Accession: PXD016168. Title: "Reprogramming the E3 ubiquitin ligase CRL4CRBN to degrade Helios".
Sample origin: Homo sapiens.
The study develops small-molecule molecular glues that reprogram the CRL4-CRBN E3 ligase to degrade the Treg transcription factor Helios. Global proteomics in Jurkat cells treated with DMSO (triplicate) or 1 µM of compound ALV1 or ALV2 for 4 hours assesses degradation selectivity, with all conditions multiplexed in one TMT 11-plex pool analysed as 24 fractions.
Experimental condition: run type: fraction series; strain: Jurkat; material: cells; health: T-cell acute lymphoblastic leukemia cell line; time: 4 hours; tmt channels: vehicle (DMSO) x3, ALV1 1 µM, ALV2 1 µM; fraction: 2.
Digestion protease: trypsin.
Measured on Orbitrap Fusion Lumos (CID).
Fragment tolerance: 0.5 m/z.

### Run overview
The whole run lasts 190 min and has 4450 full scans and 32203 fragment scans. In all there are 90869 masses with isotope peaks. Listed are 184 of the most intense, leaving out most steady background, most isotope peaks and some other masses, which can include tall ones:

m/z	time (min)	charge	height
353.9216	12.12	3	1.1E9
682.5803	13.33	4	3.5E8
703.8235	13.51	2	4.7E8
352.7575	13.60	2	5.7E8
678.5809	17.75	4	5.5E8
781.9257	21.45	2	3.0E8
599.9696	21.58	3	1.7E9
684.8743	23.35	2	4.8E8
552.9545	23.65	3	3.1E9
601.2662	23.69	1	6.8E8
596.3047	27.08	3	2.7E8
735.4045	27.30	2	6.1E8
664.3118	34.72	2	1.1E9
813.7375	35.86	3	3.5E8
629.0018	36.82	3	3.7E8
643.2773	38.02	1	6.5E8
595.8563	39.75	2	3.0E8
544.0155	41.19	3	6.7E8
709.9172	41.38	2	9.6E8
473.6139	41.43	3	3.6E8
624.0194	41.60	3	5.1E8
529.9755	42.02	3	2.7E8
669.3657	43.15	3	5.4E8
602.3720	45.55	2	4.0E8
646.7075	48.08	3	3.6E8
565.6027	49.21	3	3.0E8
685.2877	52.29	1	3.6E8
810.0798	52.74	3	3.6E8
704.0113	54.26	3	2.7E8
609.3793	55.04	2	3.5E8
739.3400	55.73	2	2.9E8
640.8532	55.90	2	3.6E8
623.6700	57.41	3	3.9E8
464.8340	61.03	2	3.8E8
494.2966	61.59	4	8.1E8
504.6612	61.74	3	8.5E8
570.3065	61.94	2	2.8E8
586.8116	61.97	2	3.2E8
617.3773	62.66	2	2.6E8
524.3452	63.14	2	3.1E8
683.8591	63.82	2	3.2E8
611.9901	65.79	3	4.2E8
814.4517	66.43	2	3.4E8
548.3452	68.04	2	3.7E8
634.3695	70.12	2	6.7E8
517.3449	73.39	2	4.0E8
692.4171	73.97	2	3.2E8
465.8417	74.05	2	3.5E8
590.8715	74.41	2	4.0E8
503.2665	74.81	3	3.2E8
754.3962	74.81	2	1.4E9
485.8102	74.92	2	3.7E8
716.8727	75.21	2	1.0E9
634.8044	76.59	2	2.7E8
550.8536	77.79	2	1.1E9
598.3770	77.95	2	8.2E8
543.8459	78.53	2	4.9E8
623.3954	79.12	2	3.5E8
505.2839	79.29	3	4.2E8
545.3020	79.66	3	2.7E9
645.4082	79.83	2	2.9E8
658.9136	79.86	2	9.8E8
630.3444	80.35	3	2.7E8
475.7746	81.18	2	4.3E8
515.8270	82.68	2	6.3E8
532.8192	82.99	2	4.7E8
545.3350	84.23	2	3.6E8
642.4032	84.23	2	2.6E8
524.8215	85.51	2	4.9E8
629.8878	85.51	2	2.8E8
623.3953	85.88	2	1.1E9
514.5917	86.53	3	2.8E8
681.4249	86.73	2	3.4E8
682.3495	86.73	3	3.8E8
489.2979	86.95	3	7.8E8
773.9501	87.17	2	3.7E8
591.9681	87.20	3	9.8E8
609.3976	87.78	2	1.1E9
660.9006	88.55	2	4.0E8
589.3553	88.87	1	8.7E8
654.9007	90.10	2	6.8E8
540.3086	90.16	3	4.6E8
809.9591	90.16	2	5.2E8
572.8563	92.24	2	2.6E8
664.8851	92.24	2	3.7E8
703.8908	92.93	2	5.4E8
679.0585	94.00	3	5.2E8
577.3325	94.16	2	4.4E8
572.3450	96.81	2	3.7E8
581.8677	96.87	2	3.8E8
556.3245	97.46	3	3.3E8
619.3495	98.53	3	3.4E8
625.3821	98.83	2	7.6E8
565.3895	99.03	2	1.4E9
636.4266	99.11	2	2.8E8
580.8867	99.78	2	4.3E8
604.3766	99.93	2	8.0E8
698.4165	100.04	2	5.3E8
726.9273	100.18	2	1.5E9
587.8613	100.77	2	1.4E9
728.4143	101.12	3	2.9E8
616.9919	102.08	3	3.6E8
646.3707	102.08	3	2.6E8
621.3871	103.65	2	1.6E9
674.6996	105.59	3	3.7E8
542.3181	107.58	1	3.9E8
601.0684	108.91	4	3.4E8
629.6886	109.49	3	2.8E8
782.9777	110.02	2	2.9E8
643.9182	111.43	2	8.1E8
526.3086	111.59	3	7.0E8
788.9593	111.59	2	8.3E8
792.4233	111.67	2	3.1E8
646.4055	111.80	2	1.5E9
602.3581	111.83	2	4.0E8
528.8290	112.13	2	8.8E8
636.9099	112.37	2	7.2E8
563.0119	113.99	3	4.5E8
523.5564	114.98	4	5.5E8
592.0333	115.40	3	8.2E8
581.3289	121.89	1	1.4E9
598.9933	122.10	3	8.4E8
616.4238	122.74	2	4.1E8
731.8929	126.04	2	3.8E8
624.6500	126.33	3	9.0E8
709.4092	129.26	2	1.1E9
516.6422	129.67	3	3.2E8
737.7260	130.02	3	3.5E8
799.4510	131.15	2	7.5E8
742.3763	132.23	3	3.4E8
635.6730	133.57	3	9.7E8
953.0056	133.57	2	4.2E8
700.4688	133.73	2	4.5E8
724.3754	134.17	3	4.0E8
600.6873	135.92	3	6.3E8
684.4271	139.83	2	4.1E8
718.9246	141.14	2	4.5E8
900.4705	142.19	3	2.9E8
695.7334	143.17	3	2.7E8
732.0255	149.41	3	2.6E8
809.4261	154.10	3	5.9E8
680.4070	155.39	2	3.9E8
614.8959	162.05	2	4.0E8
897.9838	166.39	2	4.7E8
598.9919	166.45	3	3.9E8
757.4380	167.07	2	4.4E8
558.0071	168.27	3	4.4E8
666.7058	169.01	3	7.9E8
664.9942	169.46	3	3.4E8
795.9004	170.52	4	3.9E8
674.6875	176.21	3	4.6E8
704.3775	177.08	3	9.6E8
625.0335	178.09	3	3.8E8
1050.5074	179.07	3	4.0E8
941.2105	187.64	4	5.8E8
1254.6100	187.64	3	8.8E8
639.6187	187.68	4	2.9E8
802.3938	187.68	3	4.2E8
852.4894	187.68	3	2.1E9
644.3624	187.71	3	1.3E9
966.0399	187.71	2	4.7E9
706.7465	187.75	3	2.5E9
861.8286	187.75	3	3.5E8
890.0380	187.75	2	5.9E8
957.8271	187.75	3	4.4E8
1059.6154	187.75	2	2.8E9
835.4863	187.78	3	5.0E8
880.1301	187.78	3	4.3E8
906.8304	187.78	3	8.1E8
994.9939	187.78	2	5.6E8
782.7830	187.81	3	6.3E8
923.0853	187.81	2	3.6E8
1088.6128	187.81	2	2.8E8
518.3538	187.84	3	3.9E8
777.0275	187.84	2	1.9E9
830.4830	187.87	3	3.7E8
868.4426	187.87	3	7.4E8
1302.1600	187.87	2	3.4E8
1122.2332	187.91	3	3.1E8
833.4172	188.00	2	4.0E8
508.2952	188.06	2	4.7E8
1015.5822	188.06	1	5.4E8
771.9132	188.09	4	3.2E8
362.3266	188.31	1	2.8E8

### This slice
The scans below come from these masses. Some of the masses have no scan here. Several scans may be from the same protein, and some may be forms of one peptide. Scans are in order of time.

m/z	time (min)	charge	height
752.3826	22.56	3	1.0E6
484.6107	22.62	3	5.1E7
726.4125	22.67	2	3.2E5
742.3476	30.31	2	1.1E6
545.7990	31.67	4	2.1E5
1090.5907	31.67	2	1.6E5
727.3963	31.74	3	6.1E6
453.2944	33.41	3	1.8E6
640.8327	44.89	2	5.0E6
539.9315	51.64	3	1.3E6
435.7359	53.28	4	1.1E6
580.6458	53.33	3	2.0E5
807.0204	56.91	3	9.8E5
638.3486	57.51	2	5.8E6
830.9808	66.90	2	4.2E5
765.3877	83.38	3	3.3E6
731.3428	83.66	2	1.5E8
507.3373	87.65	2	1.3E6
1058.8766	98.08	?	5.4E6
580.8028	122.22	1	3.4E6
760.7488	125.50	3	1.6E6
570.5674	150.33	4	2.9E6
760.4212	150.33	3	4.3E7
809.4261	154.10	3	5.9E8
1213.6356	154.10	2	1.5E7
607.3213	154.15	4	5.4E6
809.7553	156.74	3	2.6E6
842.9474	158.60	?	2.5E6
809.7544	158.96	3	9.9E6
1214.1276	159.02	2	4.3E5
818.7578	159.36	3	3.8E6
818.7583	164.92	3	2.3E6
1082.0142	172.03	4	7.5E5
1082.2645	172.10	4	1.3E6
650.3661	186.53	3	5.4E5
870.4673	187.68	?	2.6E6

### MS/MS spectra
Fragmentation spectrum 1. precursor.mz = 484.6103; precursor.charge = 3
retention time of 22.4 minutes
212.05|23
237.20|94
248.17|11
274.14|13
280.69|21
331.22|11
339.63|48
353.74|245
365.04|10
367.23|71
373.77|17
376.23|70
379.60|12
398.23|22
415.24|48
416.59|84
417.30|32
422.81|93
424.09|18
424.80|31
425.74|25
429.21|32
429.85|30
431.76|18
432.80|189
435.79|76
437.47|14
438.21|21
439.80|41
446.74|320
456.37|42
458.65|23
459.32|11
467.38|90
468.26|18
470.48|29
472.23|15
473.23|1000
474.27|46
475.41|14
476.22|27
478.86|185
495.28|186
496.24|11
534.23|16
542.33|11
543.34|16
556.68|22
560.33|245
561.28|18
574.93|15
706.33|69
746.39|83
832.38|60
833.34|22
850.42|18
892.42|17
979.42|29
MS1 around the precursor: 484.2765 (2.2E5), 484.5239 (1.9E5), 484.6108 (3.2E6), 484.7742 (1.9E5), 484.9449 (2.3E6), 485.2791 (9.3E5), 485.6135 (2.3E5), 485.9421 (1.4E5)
Fragment matches: y2²⁺ (237.20) | y3²⁺ (280.69) | b4²⁺ (353.74) | b1 (367.23) | y1 (376.23) | b5²⁺ (446.74) | a2 (467.38) | y2 (473.23) | y2 M+1 (474.27) | precursor-H2O³⁺ (478.86) | b2 (495.28) | b2 M+1 (496.24) | y3 (560.33) | y3 M+1 (561.28) | b4 (706.33) | y4 (746.39) | b5 (892.42) | b6 (979.42)
Candidate: [TMT6plex]-HQPNWSPK[TMT6plex] 0.99

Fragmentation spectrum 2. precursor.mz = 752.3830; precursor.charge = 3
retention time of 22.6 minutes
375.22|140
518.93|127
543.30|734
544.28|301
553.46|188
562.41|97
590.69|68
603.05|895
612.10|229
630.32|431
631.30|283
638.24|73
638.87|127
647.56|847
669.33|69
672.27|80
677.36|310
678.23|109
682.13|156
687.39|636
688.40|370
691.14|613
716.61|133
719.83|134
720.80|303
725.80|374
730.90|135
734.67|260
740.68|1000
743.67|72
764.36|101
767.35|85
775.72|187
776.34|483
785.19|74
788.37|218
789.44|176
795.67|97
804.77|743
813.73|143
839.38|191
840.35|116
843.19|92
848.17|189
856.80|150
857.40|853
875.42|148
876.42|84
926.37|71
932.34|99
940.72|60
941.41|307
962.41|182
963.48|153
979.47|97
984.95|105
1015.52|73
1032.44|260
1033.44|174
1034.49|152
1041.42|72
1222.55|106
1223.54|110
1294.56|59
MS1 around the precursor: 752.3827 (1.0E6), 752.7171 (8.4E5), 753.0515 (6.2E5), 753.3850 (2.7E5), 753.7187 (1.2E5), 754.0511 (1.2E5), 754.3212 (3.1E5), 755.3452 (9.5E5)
Fragment matches: y3 (375.22) | b9²⁺ (518.93) | y5 (543.30) | y5 M+1 (544.28) | b10²⁺ (562.41) | b11-H2O²⁺ (603.05) | b11²⁺ (612.10) | y6 (630.32) | b12-H2O²⁺ (638.24) | y14²⁺ (638.87) | b12²⁺ (647.56) | y7-H2O (669.33) | b5 (677.36) | b5 M+1 (678.23) | y7 (687.39) | y7 M+1 (688.40) | b13²⁺ (691.14) | b14²⁺ (734.67) | b6 (764.36) | b15²⁺ (785.19) | y8 (788.37) | y18²⁺ (839.38) | b17²⁺ (856.80) | y9 (875.42) | y9 M+1 (876.42) | y20²⁺ (926.37) | b19²⁺ (941.41) | y10 or b8-NH3 (962.41) | b8 (979.47) | b20²⁺ (984.95) | y11-H2O (1015.52) | b21²⁺ (1041.42) | b11 (1222.55)
Candidate: [TMT6plex]-SSSSVSSQGSVASSTGSPASIR 0.99

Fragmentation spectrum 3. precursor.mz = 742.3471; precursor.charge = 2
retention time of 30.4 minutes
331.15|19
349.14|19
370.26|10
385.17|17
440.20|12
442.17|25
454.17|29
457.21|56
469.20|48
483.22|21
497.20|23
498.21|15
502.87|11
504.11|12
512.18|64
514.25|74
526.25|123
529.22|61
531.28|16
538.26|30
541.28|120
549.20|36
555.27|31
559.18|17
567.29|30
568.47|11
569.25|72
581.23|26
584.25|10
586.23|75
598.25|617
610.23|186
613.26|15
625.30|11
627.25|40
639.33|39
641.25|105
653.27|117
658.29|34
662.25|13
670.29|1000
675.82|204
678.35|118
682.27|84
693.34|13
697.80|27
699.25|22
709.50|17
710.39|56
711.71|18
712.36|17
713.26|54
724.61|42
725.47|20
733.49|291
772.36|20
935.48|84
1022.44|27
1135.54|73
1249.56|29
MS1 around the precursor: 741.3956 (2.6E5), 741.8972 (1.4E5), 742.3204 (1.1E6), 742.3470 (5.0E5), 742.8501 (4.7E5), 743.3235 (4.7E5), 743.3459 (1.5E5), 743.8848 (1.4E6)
Fragment matches: y3 (349.14) | b2-NH3 (442.17) | y5 (549.20) | b3-H2O (569.25) | b4-NH3 (641.25) | b4 (658.29) | precursor-H2O²⁺ (733.49) | b5 (772.36) | b6 (935.48) | b7 (1022.44) | b8 (1135.54) | b9 (1249.56)
Candidate: [TMT6plex]-NDQANYSLNTD 0.90

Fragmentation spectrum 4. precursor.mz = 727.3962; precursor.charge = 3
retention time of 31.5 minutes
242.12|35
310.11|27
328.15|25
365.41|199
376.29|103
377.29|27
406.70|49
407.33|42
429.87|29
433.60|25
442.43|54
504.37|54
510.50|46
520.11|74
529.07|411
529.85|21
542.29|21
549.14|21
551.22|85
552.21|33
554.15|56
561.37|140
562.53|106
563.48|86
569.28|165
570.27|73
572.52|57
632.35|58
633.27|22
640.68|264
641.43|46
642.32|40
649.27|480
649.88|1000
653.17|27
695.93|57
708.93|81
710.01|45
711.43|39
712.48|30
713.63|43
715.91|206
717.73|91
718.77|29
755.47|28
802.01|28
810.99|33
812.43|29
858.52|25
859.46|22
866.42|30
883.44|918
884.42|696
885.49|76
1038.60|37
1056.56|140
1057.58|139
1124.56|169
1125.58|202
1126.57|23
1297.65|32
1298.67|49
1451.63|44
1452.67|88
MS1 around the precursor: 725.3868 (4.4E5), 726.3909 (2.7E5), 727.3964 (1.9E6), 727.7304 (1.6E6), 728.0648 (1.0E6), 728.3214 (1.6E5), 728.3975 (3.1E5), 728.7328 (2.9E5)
Fragment matches: y5²⁺ (365.41) | y1 (376.29) | y1 M+1 (377.29) | y6²⁺ (429.87) | y2 (504.37) | y8²⁺ (529.07) | b3 (542.29) | y3 (561.37) | y9²⁺ (572.52) | y4 (632.35) | y4 M+1 (633.27) | b4 (641.43) | y11²⁺ (649.27) | y5-H2O (711.43) | b5 (755.47) | b6 (812.43) | y6 (858.52) | b7-NH3 (866.42) | b7 (883.44) | y8-H2O (1038.60) | y8 (1056.56) | b10 (1124.56) | y9-H2O (1125.58) | y11 (1297.65) | b13 (1451.63)
Candidate: [TMT6plex]-PSQVNGAPGSPTEPAGQK[TMT6plex] 0.99

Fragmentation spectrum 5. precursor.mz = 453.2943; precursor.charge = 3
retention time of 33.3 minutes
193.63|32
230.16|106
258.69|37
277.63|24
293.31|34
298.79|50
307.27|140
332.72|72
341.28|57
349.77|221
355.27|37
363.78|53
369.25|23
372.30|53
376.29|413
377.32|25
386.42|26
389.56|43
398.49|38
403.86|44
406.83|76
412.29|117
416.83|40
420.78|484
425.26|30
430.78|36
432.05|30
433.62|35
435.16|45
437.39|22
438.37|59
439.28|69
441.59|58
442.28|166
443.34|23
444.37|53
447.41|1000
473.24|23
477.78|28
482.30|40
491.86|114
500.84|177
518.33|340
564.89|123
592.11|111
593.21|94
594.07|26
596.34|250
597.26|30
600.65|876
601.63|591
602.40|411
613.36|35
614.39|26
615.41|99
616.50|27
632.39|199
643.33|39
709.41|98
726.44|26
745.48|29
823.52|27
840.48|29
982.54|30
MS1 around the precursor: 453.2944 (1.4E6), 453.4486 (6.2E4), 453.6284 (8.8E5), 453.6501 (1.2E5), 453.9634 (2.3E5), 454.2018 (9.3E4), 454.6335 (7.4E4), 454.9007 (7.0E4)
Fragment matches: b3²⁺ (307.27) | b4²⁺ (363.78) | y1 (376.29) | y1 M+1 (377.32) | b1 (386.42) | b5²⁺ (420.78) | y2 (447.41) | b2-NH3 (482.30) | b7²⁺ (491.86) | y3 (518.33) | b3-NH3 (596.34) | b3-NH3 M+1 (597.26) | b3 (613.36) | y4-NH3 (615.41) | y4-NH3 M+1 (616.50) | y4 (632.39) | b4-NH3 (709.41) | b4 (726.44) | y5 (745.48) | b5 (840.48) | b7 (982.54)
Candidate: [TMT6plex]-RLNINAAK[TMT6plex] 0.99

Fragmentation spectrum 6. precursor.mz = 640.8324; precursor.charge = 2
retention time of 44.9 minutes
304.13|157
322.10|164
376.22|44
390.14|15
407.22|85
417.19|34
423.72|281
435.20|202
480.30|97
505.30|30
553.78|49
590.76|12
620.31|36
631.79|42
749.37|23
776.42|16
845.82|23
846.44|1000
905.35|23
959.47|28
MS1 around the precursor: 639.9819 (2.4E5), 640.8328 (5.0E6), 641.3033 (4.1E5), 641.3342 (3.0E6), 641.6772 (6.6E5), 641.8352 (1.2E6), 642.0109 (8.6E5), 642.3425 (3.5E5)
Fragment matches: b3-H2O (304.13) | b3 (322.10) | y1 (376.22) | a4 (407.22) | b4-H2O (417.19) | y5²⁺ (423.72) | b4 (435.20) | y6²⁺ (480.30) | y2 (505.30) | y7²⁺ (553.78) | y3 (620.31) | precursor-H2O²⁺ (631.79) | y4 (749.37) | b7 (776.42) | y5 (846.44) | b8 (905.35) | y6 (959.47)
Candidate: SSFLPEDEK[TMT6plex] 0.99

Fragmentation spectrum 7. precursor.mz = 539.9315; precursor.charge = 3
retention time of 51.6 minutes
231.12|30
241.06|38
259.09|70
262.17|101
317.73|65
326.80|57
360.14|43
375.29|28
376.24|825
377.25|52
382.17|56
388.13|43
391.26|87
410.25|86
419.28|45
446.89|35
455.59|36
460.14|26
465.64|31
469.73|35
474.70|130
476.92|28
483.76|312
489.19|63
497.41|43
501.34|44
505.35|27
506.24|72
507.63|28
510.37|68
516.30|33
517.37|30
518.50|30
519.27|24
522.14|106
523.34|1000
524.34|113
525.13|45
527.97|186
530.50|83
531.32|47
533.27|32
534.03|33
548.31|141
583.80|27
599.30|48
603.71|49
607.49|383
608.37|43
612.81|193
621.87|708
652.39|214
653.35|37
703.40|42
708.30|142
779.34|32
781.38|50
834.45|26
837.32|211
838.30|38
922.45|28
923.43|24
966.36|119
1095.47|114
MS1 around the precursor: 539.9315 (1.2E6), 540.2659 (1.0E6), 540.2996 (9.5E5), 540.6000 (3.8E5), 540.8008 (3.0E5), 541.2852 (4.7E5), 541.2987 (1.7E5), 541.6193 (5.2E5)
Fragment matches: y2²⁺ (262.17) | y1 (376.24) | y1 M+1 (377.25) | y4²⁺ (391.26) | b7-H2O²⁺ (410.25) | b7²⁺ (419.28) | b4 (460.14) | b8-H2O²⁺ (474.70) | b8²⁺ (483.76) | y2-H2O (505.35) | y2 (523.34) | y2 M+1 (524.34) | b9²⁺ (548.31) | b10-H2O²⁺ (612.81) | b10²⁺ (621.87) | y3 (652.39) | y3 M+1 (653.35) | b6 (708.30) | y4 (781.38) | b7 (837.32) | b7 M+1 (838.30) | b8 (966.36) | b9 (1095.47)
Candidate: RDMGFTEEEFK[TMT6plex] 0.99

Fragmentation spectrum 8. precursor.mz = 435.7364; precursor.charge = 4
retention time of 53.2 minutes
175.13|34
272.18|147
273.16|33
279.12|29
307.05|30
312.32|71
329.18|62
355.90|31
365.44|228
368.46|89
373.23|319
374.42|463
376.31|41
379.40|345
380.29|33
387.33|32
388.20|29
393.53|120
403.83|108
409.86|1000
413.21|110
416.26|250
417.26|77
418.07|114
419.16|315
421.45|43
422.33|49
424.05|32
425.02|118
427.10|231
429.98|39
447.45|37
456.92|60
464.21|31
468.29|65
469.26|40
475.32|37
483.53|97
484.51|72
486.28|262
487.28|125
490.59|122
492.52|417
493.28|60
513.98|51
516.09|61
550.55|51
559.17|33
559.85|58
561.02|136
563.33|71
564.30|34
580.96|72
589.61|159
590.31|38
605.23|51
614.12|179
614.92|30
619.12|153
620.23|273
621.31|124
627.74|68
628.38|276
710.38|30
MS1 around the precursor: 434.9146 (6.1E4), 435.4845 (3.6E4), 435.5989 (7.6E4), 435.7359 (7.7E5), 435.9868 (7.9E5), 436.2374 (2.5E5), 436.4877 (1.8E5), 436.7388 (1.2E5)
Fragment matches: y1 (175.13) | y2 (272.18) | y3 (373.23) | y9³⁺ (374.42) | b5²⁺ (379.40) | y10³⁺ (393.53) | b2 (416.26) | b2 M+1 (417.26) | b9³⁺ (419.16) | y4-H2O (468.29) | y4 (486.28) | b11³⁺ (490.59) | y8²⁺ (492.52) | y9²⁺ (561.02) | b3 (563.33) | b3 M+1 (564.30) | y10²⁺ (589.61) | b4 (620.23) | b4 M+1 (621.31) | y6 (710.38)
Candidate: [TMT6plex]-SVFGHIC[Carbamidomethyl]SHLTPR 0.99

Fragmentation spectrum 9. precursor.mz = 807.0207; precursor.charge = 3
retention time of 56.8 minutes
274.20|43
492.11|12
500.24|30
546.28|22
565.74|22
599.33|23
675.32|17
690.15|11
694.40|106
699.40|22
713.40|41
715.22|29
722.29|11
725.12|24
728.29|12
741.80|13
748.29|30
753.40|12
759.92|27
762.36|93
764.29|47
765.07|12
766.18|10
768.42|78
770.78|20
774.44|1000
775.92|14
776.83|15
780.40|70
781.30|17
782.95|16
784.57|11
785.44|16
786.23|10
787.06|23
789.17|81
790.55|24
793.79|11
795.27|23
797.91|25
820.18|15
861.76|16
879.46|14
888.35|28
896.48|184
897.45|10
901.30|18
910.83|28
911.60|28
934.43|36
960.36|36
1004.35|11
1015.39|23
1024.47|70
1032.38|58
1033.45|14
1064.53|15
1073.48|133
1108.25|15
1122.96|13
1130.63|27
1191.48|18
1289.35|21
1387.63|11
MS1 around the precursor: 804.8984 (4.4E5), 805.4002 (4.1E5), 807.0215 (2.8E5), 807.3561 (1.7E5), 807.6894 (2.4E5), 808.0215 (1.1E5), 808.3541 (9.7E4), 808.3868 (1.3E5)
Fragment matches: y2 (274.20) | y4 (500.24) | b3-H3PO4 (546.28) | y5 (599.33) | b4-H3PO4 (675.32) | y12²⁺ (694.40) | b10-H3PO4²⁺ (713.40) | y13²⁺ (759.92) | precursor-H3PO4³⁺ (774.44) | y15²⁺ (888.35) | y8 (896.48) | y8 M+1 (897.45) | b13²⁺ (910.83) | b6-H3PO4 (934.43) | b16-H3PO4²⁺ (1024.47) | b6 (1032.38) | b16²⁺ (1073.48) | y10 (1130.63) | b8-H3PO4 (1191.48) | b8 (1289.35)
Candidate: [TMT6plex]-C[Carbamidomethyl]SS[Phospho]EQMPC[Carbamidomethyl]PHPAEVPEVR 0.60; [TMT6plex]-C[Carbamidomethyl]S[Phospho]SEQMPC[Carbamidomethyl]PHPAEVPEVR 0.40
The peaks do not settle the modification site.

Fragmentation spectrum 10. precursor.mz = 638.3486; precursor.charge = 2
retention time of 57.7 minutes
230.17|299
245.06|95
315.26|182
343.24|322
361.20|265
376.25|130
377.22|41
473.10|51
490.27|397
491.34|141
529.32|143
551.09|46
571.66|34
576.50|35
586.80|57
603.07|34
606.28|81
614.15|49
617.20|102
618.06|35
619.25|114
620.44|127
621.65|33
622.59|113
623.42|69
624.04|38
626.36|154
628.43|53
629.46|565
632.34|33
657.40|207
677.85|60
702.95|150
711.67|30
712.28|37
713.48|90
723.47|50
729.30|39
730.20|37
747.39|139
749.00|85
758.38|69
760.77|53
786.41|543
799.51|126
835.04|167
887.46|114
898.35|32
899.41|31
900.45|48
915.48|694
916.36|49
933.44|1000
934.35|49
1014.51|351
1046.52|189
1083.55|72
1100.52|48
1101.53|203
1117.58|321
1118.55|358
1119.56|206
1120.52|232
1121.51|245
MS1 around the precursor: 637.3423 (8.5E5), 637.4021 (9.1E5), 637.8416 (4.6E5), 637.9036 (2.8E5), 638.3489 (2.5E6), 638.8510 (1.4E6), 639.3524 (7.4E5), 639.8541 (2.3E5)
Fragment matches: y2-NH3 (245.06) | a1 (315.26) | b1 (343.24) | y3 (361.20) | y4 (490.27) | y4 M+1 (491.34) | b2 (529.32) | y5 (619.25) | precursor-H2O²⁺ (629.46) | b3 (657.40) | y6-H2O (729.30) | y6 (747.39) | a4 (758.38) | b4 (786.41) | a5 (887.46) | b5-NH3 (898.35) | b5 (915.48) | y7 (933.44) | y7 M+1 (934.35) | b6 (1014.51) | b7-H2O (1083.55) | b7 (1101.53)
Candidate: [TMT6plex]-IWQEEVSR 0.99

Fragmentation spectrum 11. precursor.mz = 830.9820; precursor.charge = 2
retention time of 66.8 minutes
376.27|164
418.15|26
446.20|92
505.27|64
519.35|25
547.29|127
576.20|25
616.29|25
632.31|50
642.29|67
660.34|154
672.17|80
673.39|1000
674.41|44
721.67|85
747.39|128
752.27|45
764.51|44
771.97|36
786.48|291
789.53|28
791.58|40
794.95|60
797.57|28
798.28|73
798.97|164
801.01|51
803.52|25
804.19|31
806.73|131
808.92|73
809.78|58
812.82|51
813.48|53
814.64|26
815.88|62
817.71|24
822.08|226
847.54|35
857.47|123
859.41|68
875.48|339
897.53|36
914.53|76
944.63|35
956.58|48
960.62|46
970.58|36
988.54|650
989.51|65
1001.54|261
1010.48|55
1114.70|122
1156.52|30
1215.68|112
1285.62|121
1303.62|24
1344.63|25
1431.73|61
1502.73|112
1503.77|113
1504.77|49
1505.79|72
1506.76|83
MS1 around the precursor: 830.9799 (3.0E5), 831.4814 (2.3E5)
Fragment matches: y1 (376.27) | a2 (418.15) | b2 (446.20) | y2 (505.27) | a3 (519.35) | b3 (547.29) | y3 (576.20) | a4 (632.31) | b4-H2O (642.29) | b4 (660.34) | y4 (673.39) | y4 M+1 (674.41) | b5 (747.39) | y5 (786.48) | precursor-H2O²⁺ (822.08) | a6 (847.54) | b6-H2O (857.47) | b6 (875.48) | y6-NH3 (897.53) | y6 (914.53) | a7 (960.62) | b7-H2O (970.58) | b7 (988.54) | b7 M+1 (989.51) | y7 (1001.54) | y8 (1114.70) | b9 (1156.52) | y9 (1215.68) | b10 (1285.62)
Candidate: [TMT6plex]-SETLSQLPAEK[TMT6plex] 0.99

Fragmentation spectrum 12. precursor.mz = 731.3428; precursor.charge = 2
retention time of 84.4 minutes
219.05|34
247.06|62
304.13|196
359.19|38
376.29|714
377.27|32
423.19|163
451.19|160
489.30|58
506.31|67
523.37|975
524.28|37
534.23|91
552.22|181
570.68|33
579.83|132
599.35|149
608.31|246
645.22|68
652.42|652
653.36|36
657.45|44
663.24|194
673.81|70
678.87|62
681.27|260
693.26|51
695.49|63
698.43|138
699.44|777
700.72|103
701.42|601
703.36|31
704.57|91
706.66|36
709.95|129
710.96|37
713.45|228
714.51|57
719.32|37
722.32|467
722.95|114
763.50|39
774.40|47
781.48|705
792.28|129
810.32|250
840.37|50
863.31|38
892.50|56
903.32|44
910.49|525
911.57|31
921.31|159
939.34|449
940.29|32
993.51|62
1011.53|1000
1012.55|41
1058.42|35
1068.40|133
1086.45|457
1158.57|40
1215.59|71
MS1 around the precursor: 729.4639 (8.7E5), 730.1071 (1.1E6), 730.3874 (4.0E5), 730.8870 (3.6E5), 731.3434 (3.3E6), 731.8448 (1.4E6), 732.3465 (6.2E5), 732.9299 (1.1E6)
Against scan 7, the neutral mass is about 156.10 Da lighter. The peaks in common include scan 7's y1, y2, y3 and y4. Shifted by that mass: that scan's b4 to 304.13 (b3 here), b6 to 552.22 (b5 here), b7 to 681.27 (b6 here), b8 to 810.32 (b7 here), b9 to 939.34 (b8 here).
Fragment matches: a2 (219.05) | b2 (247.06) | b3 (304.13) | y1-NH3 (359.19) | y1 (376.29) | y1 M+1 (377.27) | a4 (423.19) | b4 (451.19) | y2 (523.37) | b5-H2O (534.23) | b5 (552.22) | y7²⁺ (579.83) | y8-H2O²⁺ (599.35) | y8²⁺ (608.31) | y3 (652.42) | b6-H2O (663.24) | y9²⁺ (673.81) | b6 (681.27) | precursor-H2O²⁺ (722.32) | y4-H2O (763.50) | y4 (781.48) | b7-H2O (792.28) | b7 (810.32) | y5-H2O (892.50) | y5 (910.49) | y5 M+1 (911.57) | b8-H2O (921.31) | b8 (939.34) | b8 M+1 (940.29) | y6-H2O (993.51) | y6 (1011.53) | y6 M+1 (1012.55) | a9 (1058.42) | b9-H2O (1068.40) | b9 (1086.45) | y7 (1158.57) | y8 (1215.59)
Candidate: DMGFTEEEFK[TMT6plex] 0.99

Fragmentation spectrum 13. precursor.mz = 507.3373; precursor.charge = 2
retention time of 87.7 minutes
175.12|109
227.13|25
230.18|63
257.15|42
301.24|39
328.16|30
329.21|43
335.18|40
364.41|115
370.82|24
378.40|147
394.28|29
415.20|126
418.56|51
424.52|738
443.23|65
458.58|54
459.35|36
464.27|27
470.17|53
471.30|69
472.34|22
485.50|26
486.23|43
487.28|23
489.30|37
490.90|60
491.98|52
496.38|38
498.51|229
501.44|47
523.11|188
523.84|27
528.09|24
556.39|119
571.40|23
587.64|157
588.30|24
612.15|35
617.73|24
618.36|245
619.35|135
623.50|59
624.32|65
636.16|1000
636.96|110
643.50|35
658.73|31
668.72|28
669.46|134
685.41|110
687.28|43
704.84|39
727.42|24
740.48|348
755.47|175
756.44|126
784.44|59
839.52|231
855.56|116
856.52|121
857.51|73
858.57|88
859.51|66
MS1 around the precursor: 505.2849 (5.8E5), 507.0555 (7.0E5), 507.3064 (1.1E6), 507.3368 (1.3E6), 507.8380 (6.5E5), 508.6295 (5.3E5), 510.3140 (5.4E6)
Fragment matches: y1 (175.12) | y2-NH3 (257.15) | a1 (301.24) | y3-NH3 (328.16) | b1 (329.21) | a2 (415.20) | b2 (443.23) | precursor-H2O²⁺ (498.51) | b3 (556.39) | y5 (571.40) | b4 (669.46) | y6 (685.41) | b5 (740.48) | b6 (839.52)
Candidate: [TMT6plex]-VNLLAVR 0.99

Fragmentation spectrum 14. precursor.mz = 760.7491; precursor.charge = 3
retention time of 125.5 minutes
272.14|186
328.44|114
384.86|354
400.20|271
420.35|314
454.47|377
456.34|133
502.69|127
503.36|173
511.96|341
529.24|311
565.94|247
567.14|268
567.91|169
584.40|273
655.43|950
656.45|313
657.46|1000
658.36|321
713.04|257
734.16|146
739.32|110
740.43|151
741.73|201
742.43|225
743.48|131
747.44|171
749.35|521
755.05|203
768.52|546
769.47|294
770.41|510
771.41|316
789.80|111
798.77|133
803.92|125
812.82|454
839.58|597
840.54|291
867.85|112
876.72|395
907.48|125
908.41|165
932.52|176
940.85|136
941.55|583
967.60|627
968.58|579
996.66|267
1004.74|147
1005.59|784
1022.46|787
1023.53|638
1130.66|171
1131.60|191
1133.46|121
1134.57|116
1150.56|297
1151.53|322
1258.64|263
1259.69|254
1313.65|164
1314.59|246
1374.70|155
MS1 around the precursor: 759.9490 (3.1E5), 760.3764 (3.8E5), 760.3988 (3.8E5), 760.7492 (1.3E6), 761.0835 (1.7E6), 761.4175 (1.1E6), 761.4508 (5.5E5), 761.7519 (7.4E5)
Fragment matches: y2 (272.14) | y3 (400.20) | y7²⁺ (454.47) | b2 (456.34) | y8²⁺ (511.96) | y4 (529.24) | b8²⁺ (565.94) | b3 (584.40) | b4 (655.43) | b4 M+1 (656.45) | y10²⁺ or y5 (657.46) | precursor-H2O³⁺ (755.05) | b5 (768.52) | b5 M+1 (769.47) | y6 (770.41) | y6 M+1 (771.41) | b6 (839.58) | b6 M+1 (840.54) | b13²⁺ (876.72) | y7 (907.48) | b7 (967.60) | y8 (1022.46) | y8 M+1 (1023.53) | b8 (1130.66) | y9 (1150.56) | b9 (1258.64) | b9 M+1 (1259.69) | y10 (1313.65)
Candidate: [TMT6plex]-LLQALAQYQN[Deamidated]HLQEQPR 0.65; [TMT6plex]-LLQALAQYQNHLQ[Deamidated]EQPR 0.30
The peaks do not settle the modification site.

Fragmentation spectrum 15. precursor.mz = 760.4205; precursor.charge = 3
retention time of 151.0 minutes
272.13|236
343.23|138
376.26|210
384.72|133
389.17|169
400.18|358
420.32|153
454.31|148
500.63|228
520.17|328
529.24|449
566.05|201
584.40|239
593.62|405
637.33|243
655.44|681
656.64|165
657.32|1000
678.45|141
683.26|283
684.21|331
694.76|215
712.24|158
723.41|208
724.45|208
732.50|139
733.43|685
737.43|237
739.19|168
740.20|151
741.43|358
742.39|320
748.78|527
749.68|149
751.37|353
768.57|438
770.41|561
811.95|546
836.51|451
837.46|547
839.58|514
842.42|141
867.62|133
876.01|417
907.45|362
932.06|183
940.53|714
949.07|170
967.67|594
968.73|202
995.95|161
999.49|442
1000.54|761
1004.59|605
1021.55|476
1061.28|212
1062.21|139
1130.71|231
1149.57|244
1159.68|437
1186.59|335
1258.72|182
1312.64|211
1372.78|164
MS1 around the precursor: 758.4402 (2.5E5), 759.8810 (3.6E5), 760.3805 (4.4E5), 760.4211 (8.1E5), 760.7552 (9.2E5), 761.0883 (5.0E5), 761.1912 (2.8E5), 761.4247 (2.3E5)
Fragment matches: y2 (272.13) | b1 (343.23) | b5²⁺ (384.72) | y3 (400.18) | y7²⁺ (454.31) | y4 (529.24) | b8²⁺ or y14³⁺ (566.05) | b3 (584.40) | b4-H2O (637.33) | b4 (655.44) | b4 M+1 (656.64) | y5 (657.32) | b5 (768.57) | y6 (770.41) | b12²⁺ (811.95) | b6 (839.58) | b13²⁺ (876.01) | y7 (907.45) | b14²⁺ (940.53) | b7 (967.67) | b7 M+1 (968.73) | b15²⁺ (1004.59) | y8 (1021.55) | b8 (1130.71) | y9 (1149.57) | b9 (1258.72) | y10 (1312.64) | b10 (1372.78)
Candidate: [TMT6plex]-LLQALAQYQNHLQEQPR 0.99

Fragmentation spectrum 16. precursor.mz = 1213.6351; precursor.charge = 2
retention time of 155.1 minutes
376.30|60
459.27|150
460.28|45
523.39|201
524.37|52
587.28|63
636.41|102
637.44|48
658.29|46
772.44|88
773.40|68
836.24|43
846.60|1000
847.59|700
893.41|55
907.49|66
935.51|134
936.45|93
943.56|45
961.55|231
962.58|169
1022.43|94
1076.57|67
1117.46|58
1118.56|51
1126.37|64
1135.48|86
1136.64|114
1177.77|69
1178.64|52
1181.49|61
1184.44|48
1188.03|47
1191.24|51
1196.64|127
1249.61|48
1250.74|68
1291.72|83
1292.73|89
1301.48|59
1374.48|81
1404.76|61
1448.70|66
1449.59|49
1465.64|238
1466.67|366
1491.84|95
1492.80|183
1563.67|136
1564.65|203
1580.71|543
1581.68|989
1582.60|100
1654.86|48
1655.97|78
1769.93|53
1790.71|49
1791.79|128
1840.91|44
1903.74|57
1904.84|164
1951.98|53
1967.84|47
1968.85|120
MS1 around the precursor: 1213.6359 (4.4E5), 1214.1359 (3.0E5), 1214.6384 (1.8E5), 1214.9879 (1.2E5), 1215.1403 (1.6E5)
Compared with scan 3, the neutral mass is about 942.58 Da heavier. Recurring here: scan 3's b4, b5, b6, b7, b8 and b9. Moved by the same mass: that scan's y3 to 1291.72 (y9 here), y5 to 1491.84 (y11 here).
Fragment matches: y1 (376.30) | b2 (459.27) | b2 M+1 (460.28) | y2 (523.39) | y2 M+1 (524.37) | b3 (587.28) | y3 (636.41) | y3 M+1 (637.44) | b4 (658.29) | b5 (772.44) | y5 (846.60) | y5 M+1 (847.59) | a6 (907.49) | b6 (935.51) | b6 M+1 (936.45) | y6-H2O (943.56) | y6 (961.55) | y6 M+1 (962.58) | b7 (1022.43) | y7 (1076.57) | b8-H2O (1117.46) | b8 (1135.48) | y8 (1177.77) | y8 M+1 (1178.64) | b9 (1249.61) | y9 (1291.72) | y10 (1404.76) | b11-NH3 (1448.70) | b11-NH3 M+1 (1449.59) | b11 (1465.64) | y11 (1491.84) | b12-NH3 (1563.67) | b12 (1580.71) | y12 (1654.86) | b14 (1790.71)
Candidate: [TMT6plex]-NDQANYSLNTDDPLIFK[TMT6plex] 0.99

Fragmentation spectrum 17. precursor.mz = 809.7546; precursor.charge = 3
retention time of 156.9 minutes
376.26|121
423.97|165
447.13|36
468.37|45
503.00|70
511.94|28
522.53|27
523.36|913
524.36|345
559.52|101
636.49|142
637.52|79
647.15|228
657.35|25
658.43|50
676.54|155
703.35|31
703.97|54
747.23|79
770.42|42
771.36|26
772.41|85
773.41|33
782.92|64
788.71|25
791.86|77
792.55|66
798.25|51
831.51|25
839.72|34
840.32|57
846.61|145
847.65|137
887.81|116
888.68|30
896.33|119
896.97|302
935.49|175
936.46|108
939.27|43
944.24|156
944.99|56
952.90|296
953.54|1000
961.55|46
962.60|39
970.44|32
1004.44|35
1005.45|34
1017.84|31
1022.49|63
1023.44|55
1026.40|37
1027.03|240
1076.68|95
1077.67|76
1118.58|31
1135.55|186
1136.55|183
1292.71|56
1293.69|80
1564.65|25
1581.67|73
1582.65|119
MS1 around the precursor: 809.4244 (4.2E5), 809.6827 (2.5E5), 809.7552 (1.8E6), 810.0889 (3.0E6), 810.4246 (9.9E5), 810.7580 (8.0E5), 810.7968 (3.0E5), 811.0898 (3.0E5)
Against scan 16, this peptide measures about 0.99 Da heavier. The peaks in common include that scan's b7, b8, y1, y2, y3, y5, y6 and y7.
Fragment matches: y1 (376.26) | y5²⁺ (423.97) | y2 (523.36) | y2 M+1 (524.36) | b8-H2O²⁺ (559.52) | y3 (636.49) | y9²⁺ (647.15) | b4 (658.43) | b10²⁺ (676.54) | y10²⁺ (703.35) | y11²⁺ (747.23) | b5 (772.41) | b5 M+1 (773.41) | y5 (846.61) | b14²⁺ (896.33) | b6 (935.49) | b6 M+1 (936.46) | b15-H2O²⁺ (944.24) | b15²⁺ (952.90) | y6 (961.55) | b7-H2O (1004.44) | b7 (1022.49) | y7 (1076.68) | y7 M+1 (1077.67) | b8-NH3 (1118.58) | b8 (1135.55) | y9 (1292.71) | b12-NH3 (1564.65) | b12 (1581.67)
Candidate: [TMT6plex]-NDQANYSLN[Deamidated]TDDPLIFK[TMT6plex] 0.90

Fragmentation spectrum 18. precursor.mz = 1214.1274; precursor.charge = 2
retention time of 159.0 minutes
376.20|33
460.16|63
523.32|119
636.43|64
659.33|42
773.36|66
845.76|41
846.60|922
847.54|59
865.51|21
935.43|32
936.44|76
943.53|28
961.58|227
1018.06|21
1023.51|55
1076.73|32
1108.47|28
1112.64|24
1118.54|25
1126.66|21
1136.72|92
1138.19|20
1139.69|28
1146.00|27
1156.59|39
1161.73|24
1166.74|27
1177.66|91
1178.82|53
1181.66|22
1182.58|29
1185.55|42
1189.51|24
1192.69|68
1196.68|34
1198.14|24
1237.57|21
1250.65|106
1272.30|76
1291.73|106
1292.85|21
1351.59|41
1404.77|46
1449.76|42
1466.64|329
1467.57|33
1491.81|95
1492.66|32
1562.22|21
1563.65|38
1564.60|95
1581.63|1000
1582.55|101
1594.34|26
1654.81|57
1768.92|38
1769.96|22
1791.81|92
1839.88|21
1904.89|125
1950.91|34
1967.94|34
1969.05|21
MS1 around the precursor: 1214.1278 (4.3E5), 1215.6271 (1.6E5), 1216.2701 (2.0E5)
Same neutral mass as scan 17, in a different charge state, but 2 min later. A modification may sit on another residue here, which would move the fragments between the two sites. Recurring here: scan 17's b12, y1, y2, y3, y5, y6 and y7.
Fragment matches: y1 (376.20) | b2 (460.16) | y2 (523.32) | y3 (636.43) | b4 (659.33) | b5 (773.36) | y5 (846.60) | y5 M+1 (847.54) | b6 (936.44) | y6-H2O (943.53) | y6 (961.58) | b7 (1023.51) | y7 (1076.73) | a8 (1108.47) | b8-H2O (1118.54) | b8 (1136.72) | y8 (1177.66) | y8 M+1 (1178.82) | b9 (1250.65) | y9 (1291.73) | y9 M+1 (1292.85) | b10 (1351.59) | y10 (1404.77) | b11-NH3 (1449.76) | b11 (1466.64) | b11 M+1 (1467.57) | y11 (1491.81) | y11 M+1 (1492.66) | b12-H2O (1563.65) | b12-NH3 (1564.60) | b12 (1581.63) | b12 M+1 (1582.55) | y12 (1654.81) | y13 (1768.92) | y13 M+1 (1769.96) | b14 (1791.81) | y14 (1839.88) | b15 (1904.89) | y15-NH3 (1950.91) | y15 (1967.94) | y15 M+1 (1969.05)
Candidate: [TMT6plex]-N[Deamidated]DQANYSLNTDDPLIFK[TMT6plex] 0.90

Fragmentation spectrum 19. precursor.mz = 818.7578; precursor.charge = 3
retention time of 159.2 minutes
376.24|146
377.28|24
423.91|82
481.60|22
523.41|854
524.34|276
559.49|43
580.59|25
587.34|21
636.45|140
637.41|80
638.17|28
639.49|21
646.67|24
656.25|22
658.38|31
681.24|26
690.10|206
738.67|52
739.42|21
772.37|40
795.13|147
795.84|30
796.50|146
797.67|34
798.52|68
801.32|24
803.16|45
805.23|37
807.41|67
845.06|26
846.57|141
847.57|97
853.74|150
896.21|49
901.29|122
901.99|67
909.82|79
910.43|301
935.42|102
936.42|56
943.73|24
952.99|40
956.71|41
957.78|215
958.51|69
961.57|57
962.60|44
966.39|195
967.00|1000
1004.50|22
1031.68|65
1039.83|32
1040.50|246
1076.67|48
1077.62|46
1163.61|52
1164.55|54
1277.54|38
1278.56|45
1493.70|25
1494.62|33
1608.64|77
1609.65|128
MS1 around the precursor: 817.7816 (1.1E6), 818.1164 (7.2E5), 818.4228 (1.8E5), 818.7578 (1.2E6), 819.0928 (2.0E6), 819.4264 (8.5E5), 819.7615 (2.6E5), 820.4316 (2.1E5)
Against scan 16, the neutral mass is about 28.00 Da heavier. Shared peaks include that scan's b5, b6, y1, y2, y3, y5, y6 and y7. Moved by the same mass: that scan's b8 to 1163.61, b9 to 1277.54, b11 to 1493.70, b12 to 1608.64.
Fragment matches: y1 (376.24) | y1 M+1 (377.28) | y5²⁺ (423.91) | y2 (523.41) | y2 M+1 (524.34) | b3 (587.34) | y3 (636.45) | b9²⁺ (639.49) | b4 (658.38) | b10²⁺ (690.10) | b5 (772.37) | b12-H2O²⁺ (795.84) | y5 (846.57) | y5 M+1 (847.57) | b13²⁺ (853.74) | b14-H2O²⁺ or b14-NH3²⁺ (901.29) | b14²⁺ (909.82) | b6 (935.42) | b6 M+1 (936.42) | b15-H2O²⁺ (957.78) | y6 (961.57) | y6 M+1 (962.60) | b15²⁺ (966.39) | b16²⁺ (1040.50) | y7 (1076.67) | b8 (1163.61) | b9 (1277.54) | b11 (1493.70) | b12 (1608.64)
Candidate: [TMT6plex]-NDQANYS[Formyl]LNTDDPLIFK[TMT6plex] 0.80

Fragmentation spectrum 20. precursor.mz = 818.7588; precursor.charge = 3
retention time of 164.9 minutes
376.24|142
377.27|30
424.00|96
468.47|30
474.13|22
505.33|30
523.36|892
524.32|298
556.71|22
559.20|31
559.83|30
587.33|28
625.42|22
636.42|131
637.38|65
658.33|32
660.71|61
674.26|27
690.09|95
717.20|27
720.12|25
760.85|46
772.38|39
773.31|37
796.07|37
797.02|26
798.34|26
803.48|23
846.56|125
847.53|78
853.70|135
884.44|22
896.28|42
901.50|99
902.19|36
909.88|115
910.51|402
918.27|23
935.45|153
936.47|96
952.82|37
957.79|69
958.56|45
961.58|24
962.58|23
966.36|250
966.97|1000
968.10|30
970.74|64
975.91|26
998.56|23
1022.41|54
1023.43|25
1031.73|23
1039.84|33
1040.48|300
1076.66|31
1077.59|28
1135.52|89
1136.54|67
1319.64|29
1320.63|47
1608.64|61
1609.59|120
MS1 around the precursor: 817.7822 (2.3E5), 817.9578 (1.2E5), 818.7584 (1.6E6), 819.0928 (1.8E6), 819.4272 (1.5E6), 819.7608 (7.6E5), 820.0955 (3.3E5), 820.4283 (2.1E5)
Compared with scan 16, the neutral mass is about 28.00 Da heavier. Shared peaks include scan 16's b7, b8, y1, y2, y3, y5, y6 and y7. Shifted by that mass: scan 16's b12 to 1608.64, y9 to 1319.64.
Fragment matches: y1 (376.24) | y1 M+1 (377.27) | y5²⁺ (424.00) | y2-H2O (505.33) | y2 (523.36) | y2 M+1 (524.32) | b3 (587.33) | b9²⁺ (625.42) | y3 (636.42) | y3 M+1 (637.38) | b4 (658.33) | b10²⁺ (690.09) | b5 (772.38) | y5 (846.56) | y5 M+1 (847.53) | b13²⁺ (853.70) | b14²⁺ (909.88) | b6 (935.45) | b6 M+1 (936.47) | y6 (961.58) | b15²⁺ (966.36) | y15²⁺ (998.56) | b7 (1022.41) | b7 M+1 (1023.43) | b16²⁺ (1040.48) | y7 (1076.66) | b8 (1135.52) | b8 M+1 (1136.54) | y9 (1319.64) | b12 (1608.64)
Candidate: [TMT6plex]-NDQANYSLNT[Formyl]DDPLIFK[TMT6plex] 0.90

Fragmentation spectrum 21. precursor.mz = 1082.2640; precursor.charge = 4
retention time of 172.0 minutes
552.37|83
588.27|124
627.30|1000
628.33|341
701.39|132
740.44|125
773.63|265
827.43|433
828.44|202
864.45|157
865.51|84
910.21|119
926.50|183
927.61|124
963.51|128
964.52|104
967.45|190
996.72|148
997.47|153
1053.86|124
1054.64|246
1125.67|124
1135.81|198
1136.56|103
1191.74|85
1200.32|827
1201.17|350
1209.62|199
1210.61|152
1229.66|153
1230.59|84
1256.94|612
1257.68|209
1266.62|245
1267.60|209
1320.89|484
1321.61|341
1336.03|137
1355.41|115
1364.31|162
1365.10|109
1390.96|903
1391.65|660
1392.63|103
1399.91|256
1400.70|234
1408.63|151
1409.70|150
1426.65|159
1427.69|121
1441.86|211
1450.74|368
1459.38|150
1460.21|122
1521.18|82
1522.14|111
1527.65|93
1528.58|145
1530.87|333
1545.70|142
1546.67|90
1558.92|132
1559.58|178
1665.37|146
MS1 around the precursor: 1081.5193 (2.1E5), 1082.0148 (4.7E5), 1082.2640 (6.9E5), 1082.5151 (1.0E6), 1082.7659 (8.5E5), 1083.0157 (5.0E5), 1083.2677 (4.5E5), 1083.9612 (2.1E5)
Fragment matches: b4 (588.27) | y5 (627.30) | y5 M+1 (628.33) | b5 (701.39) | y6 (740.44) | b13²⁺ (773.63) | y7 (827.43) | y7 M+1 (828.44) | b6 (864.45) | y8 (926.50) | y8 M+1 (927.61) | b7 (963.51) | b17²⁺ (996.72) | y9 (997.47) | b19²⁺ (1135.81) | b20²⁺ (1200.32) | y11 (1209.62) | y11 M+1 (1210.61) | b21²⁺ (1256.94) | y12 (1266.62) | y12 M+1 (1267.60) | b22²⁺ (1320.89) | b23²⁺ (1364.31) | y25²⁺ (1390.96) | b24²⁺ (1399.91) | b12 or y13-H2O (1408.63) | y13 (1426.65) | y13 M+1 (1427.69) | y26²⁺ (1459.38) | b26-H2O²⁺ (1521.18) | y14 (1527.65) | b13 (1545.70) | b13 M+1 (1546.67) | b27²⁺ (1558.92)
Candidate: [TMT6plex]-GDADLYVSASSLHPSFDDYELQSATC[Carbamidomethyl]GPDAVSIPAHFR with an M+1 precursor 0.80; [TMT6plex]-GDADLYVSASSLHPSFDDYELQ[Deamidated]SATC[Carbamidomethyl]GPDAVSIPAHFR 0.10
Either deamidation, or the instrument picked a heavier isotope.

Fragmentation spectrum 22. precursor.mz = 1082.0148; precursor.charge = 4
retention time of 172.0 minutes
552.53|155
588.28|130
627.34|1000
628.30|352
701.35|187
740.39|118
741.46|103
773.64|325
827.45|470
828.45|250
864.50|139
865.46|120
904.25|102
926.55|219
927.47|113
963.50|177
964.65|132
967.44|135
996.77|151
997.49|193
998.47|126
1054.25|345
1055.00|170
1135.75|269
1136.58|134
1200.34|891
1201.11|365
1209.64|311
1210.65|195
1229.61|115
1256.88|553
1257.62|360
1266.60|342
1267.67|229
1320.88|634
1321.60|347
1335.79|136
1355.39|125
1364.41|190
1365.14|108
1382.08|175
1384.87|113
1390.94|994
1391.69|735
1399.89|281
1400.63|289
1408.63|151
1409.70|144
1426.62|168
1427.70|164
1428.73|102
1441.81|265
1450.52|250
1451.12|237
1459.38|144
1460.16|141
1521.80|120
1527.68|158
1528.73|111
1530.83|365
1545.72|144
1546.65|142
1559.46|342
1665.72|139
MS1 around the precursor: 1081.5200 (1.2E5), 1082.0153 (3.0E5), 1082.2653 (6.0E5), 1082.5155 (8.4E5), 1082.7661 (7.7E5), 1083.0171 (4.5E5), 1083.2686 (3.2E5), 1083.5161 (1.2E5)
Fragment matches: b4 (588.28) | y5 (627.34) | y5 M+1 (628.30) | b5 (701.35) | y6 (740.39) | b13²⁺ (773.64) | y7 (827.45) | y7 M+1 (828.45) | b6 (864.50) | y8 (926.55) | y8 M+1 (927.47) | b7 (963.50) | b7 M+1 (964.65) | b17²⁺ (996.77) | y9 (997.49) | y9 M+1 (998.47) | b18²⁺ (1054.25) | b19²⁺ (1135.75) | b20²⁺ (1200.34) | y11 (1209.64) | y11 M+1 (1210.65) | b21²⁺ (1256.88) | y12 (1266.60) | y12 M+1 (1267.67) | b22²⁺ (1320.88) | b23²⁺ (1364.41) | y25²⁺ (1390.94) | b24²⁺ (1399.89) | b12 (1408.63) | b12 M+1 (1409.70) | y13 (1426.62) | y13 M+1 (1427.70) | y26²⁺ (1459.38) | y14 (1527.68) | y14 M+1 (1528.73) | b13 (1545.72) | b13 M+1 (1546.65) | y28²⁺ (1559.46)
Candidate: [TMT6plex]-GDADLYVSASSLHPSFDDYELQSATC[Carbamidomethyl]GPDAVSIPAHFR 0.99

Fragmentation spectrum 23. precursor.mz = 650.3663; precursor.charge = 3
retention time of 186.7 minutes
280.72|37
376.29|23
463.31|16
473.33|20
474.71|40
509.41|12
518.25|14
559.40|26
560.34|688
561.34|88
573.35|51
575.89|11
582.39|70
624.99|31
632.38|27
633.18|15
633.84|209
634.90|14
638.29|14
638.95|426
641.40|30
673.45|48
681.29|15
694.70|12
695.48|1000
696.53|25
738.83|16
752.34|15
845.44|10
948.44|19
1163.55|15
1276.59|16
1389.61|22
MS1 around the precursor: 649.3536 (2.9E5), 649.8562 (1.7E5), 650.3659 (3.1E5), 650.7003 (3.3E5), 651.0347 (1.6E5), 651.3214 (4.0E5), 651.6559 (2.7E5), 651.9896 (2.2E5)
Fragment matches: y3²⁺ (280.72) | y1 (376.29) | y2 (463.31) | b6²⁺ (474.71) | y3 (560.34) | y3 M+1 (561.34) | b8-H2O²⁺ (573.35) | b8²⁺ (582.39) | b9²⁺ (638.95) | y4 (673.45) | b10²⁺ (695.48) | b4 (752.34) | b6 (948.44) | b8 (1163.55) | b9 (1276.59) | b10 (1389.61)
Candidate: [TMT6plex]-MFEDPVSQLIPSK[TMT6plex] 0.99

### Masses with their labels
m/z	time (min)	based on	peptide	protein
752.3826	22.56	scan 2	[TMT6plex]-SSSSVSSQGSVASSTGSPASIR	FAM83D
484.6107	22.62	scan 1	[TMT6plex]-HQPNWSPK[TMT6plex]	ADA
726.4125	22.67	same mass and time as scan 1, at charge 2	[TMT6plex]-HQPNWSPK[TMT6plex]	ADA
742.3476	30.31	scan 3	[TMT6plex]-NDQANYSLNTD	ADA
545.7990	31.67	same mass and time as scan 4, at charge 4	[TMT6plex]-PSQVNGAPGSPTEPAGQK[TMT6plex]	MYBBP1A
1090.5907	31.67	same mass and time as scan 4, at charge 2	[TMT6plex]-PSQVNGAPGSPTEPAGQK[TMT6plex]	MYBBP1A
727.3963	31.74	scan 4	[TMT6plex]-PSQVNGAPGSPTEPAGQK[TMT6plex]	MYBBP1A
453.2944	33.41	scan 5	[TMT6plex]-RLNINAAK[TMT6plex]	ADA
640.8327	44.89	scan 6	SSFLPEDEK[TMT6plex]	ADA
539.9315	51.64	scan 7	RDMGFTEEEFK[TMT6plex]	ADA
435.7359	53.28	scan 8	[TMT6plex]-SVFGHIC[Carbamidomethyl]SHLTPR	MYBBP1A
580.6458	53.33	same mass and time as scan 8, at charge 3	[TMT6plex]-SVFGHIC[Carbamidomethyl]SHLTPR	MYBBP1A
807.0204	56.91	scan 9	[TMT6plex]-C[Carbamidomethyl]SS[Phospho]EQMPC[Carbamidomethyl]PHPAEVPEVR (site uncertain)	HIVEP2
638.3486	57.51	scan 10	[TMT6plex]-IWQEEVSR	WASHC5
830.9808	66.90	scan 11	[TMT6plex]-SETLSQLPAEK[TMT6plex]	HIVEP2
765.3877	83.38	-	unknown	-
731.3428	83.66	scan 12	DMGFTEEEFK[TMT6plex]	ADA
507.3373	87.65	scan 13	[TMT6plex]-VNLLAVR	FAM83D
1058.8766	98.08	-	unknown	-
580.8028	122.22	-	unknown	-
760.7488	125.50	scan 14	[TMT6plex]-LLQALAQYQN[Deamidated]HLQEQPR (site uncertain)	MYBBP1A
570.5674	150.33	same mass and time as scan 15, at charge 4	[TMT6plex]-LLQALAQYQNHLQEQPR	MYBBP1A
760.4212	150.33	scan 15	[TMT6plex]-LLQALAQYQNHLQEQPR	MYBBP1A
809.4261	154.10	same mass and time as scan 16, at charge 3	[TMT6plex]-NDQANYSLNTDDPLIFK[TMT6plex]	ADA
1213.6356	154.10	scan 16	[TMT6plex]-NDQANYSLNTDDPLIFK[TMT6plex]	ADA
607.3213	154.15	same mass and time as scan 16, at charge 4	[TMT6plex]-NDQANYSLNTDDPLIFK[TMT6plex]	ADA
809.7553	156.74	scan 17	[TMT6plex]-NDQANYSLN[Deamidated]TDDPLIFK[TMT6plex]	ADA
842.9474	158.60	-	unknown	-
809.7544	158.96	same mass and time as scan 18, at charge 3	[TMT6plex]-N[Deamidated]DQANYSLNTDDPLIFK[TMT6plex]	ADA
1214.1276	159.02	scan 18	[TMT6plex]-N[Deamidated]DQANYSLNTDDPLIFK[TMT6plex]	ADA
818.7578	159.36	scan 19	[TMT6plex]-NDQANYS[Formyl]LNTDDPLIFK[TMT6plex] (uncertain)	ADA, if the peptide is right
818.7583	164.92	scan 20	[TMT6plex]-NDQANYSLNT[Formyl]DDPLIFK[TMT6plex]	ADA
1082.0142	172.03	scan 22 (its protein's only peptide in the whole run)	[TMT6plex]-GDADLYVSASSLHPSFDDYELQSATC[Carbamidomethyl]GPDAVSIPAHFR	C6orf120 (rests on one peptide)
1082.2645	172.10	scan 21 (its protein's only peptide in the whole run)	[TMT6plex]-GDADLYVSASSLHPSFDDYELQSATC[Carbamidomethyl]GPDAVSIPAHFR with an M+1 precursor (uncertain)	C6orf120 (rests on one peptide)
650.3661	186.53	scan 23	[TMT6plex]-MFEDPVSQLIPSK[TMT6plex]	HIVEP2
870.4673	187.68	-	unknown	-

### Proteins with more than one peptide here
- Scans 1, 3, 5, 6, 7, 12, 16, 17, 18 and 20: 7 peptides of Adenosine deaminase (ADA, P00813). These scans cover residues 157-164, 285-301 and 313-340 of its 363 residues. Scan 19 may belong here too.
- Scans 2 and 13: 2 peptides of Protein FAM83D (FAM83D, Q9H4H8). These scans cover residues 477-498 and 570-576 of its 585 residues.
- Scans 4, 8, 14 and 15: 3 peptides of Myb-binding protein 1A (MYBBP1A, Q9BQG0). These scans cover residues 162-178, 672-684 and 1258-1275 of its 1328 residues.
- Scans 9, 11 and 23: 3 peptides of Transcription factor HIVEP2 (HIVEP2, P31629). These scans cover residues 470-482, 924-934 and 1030-1047 of its 2446 residues.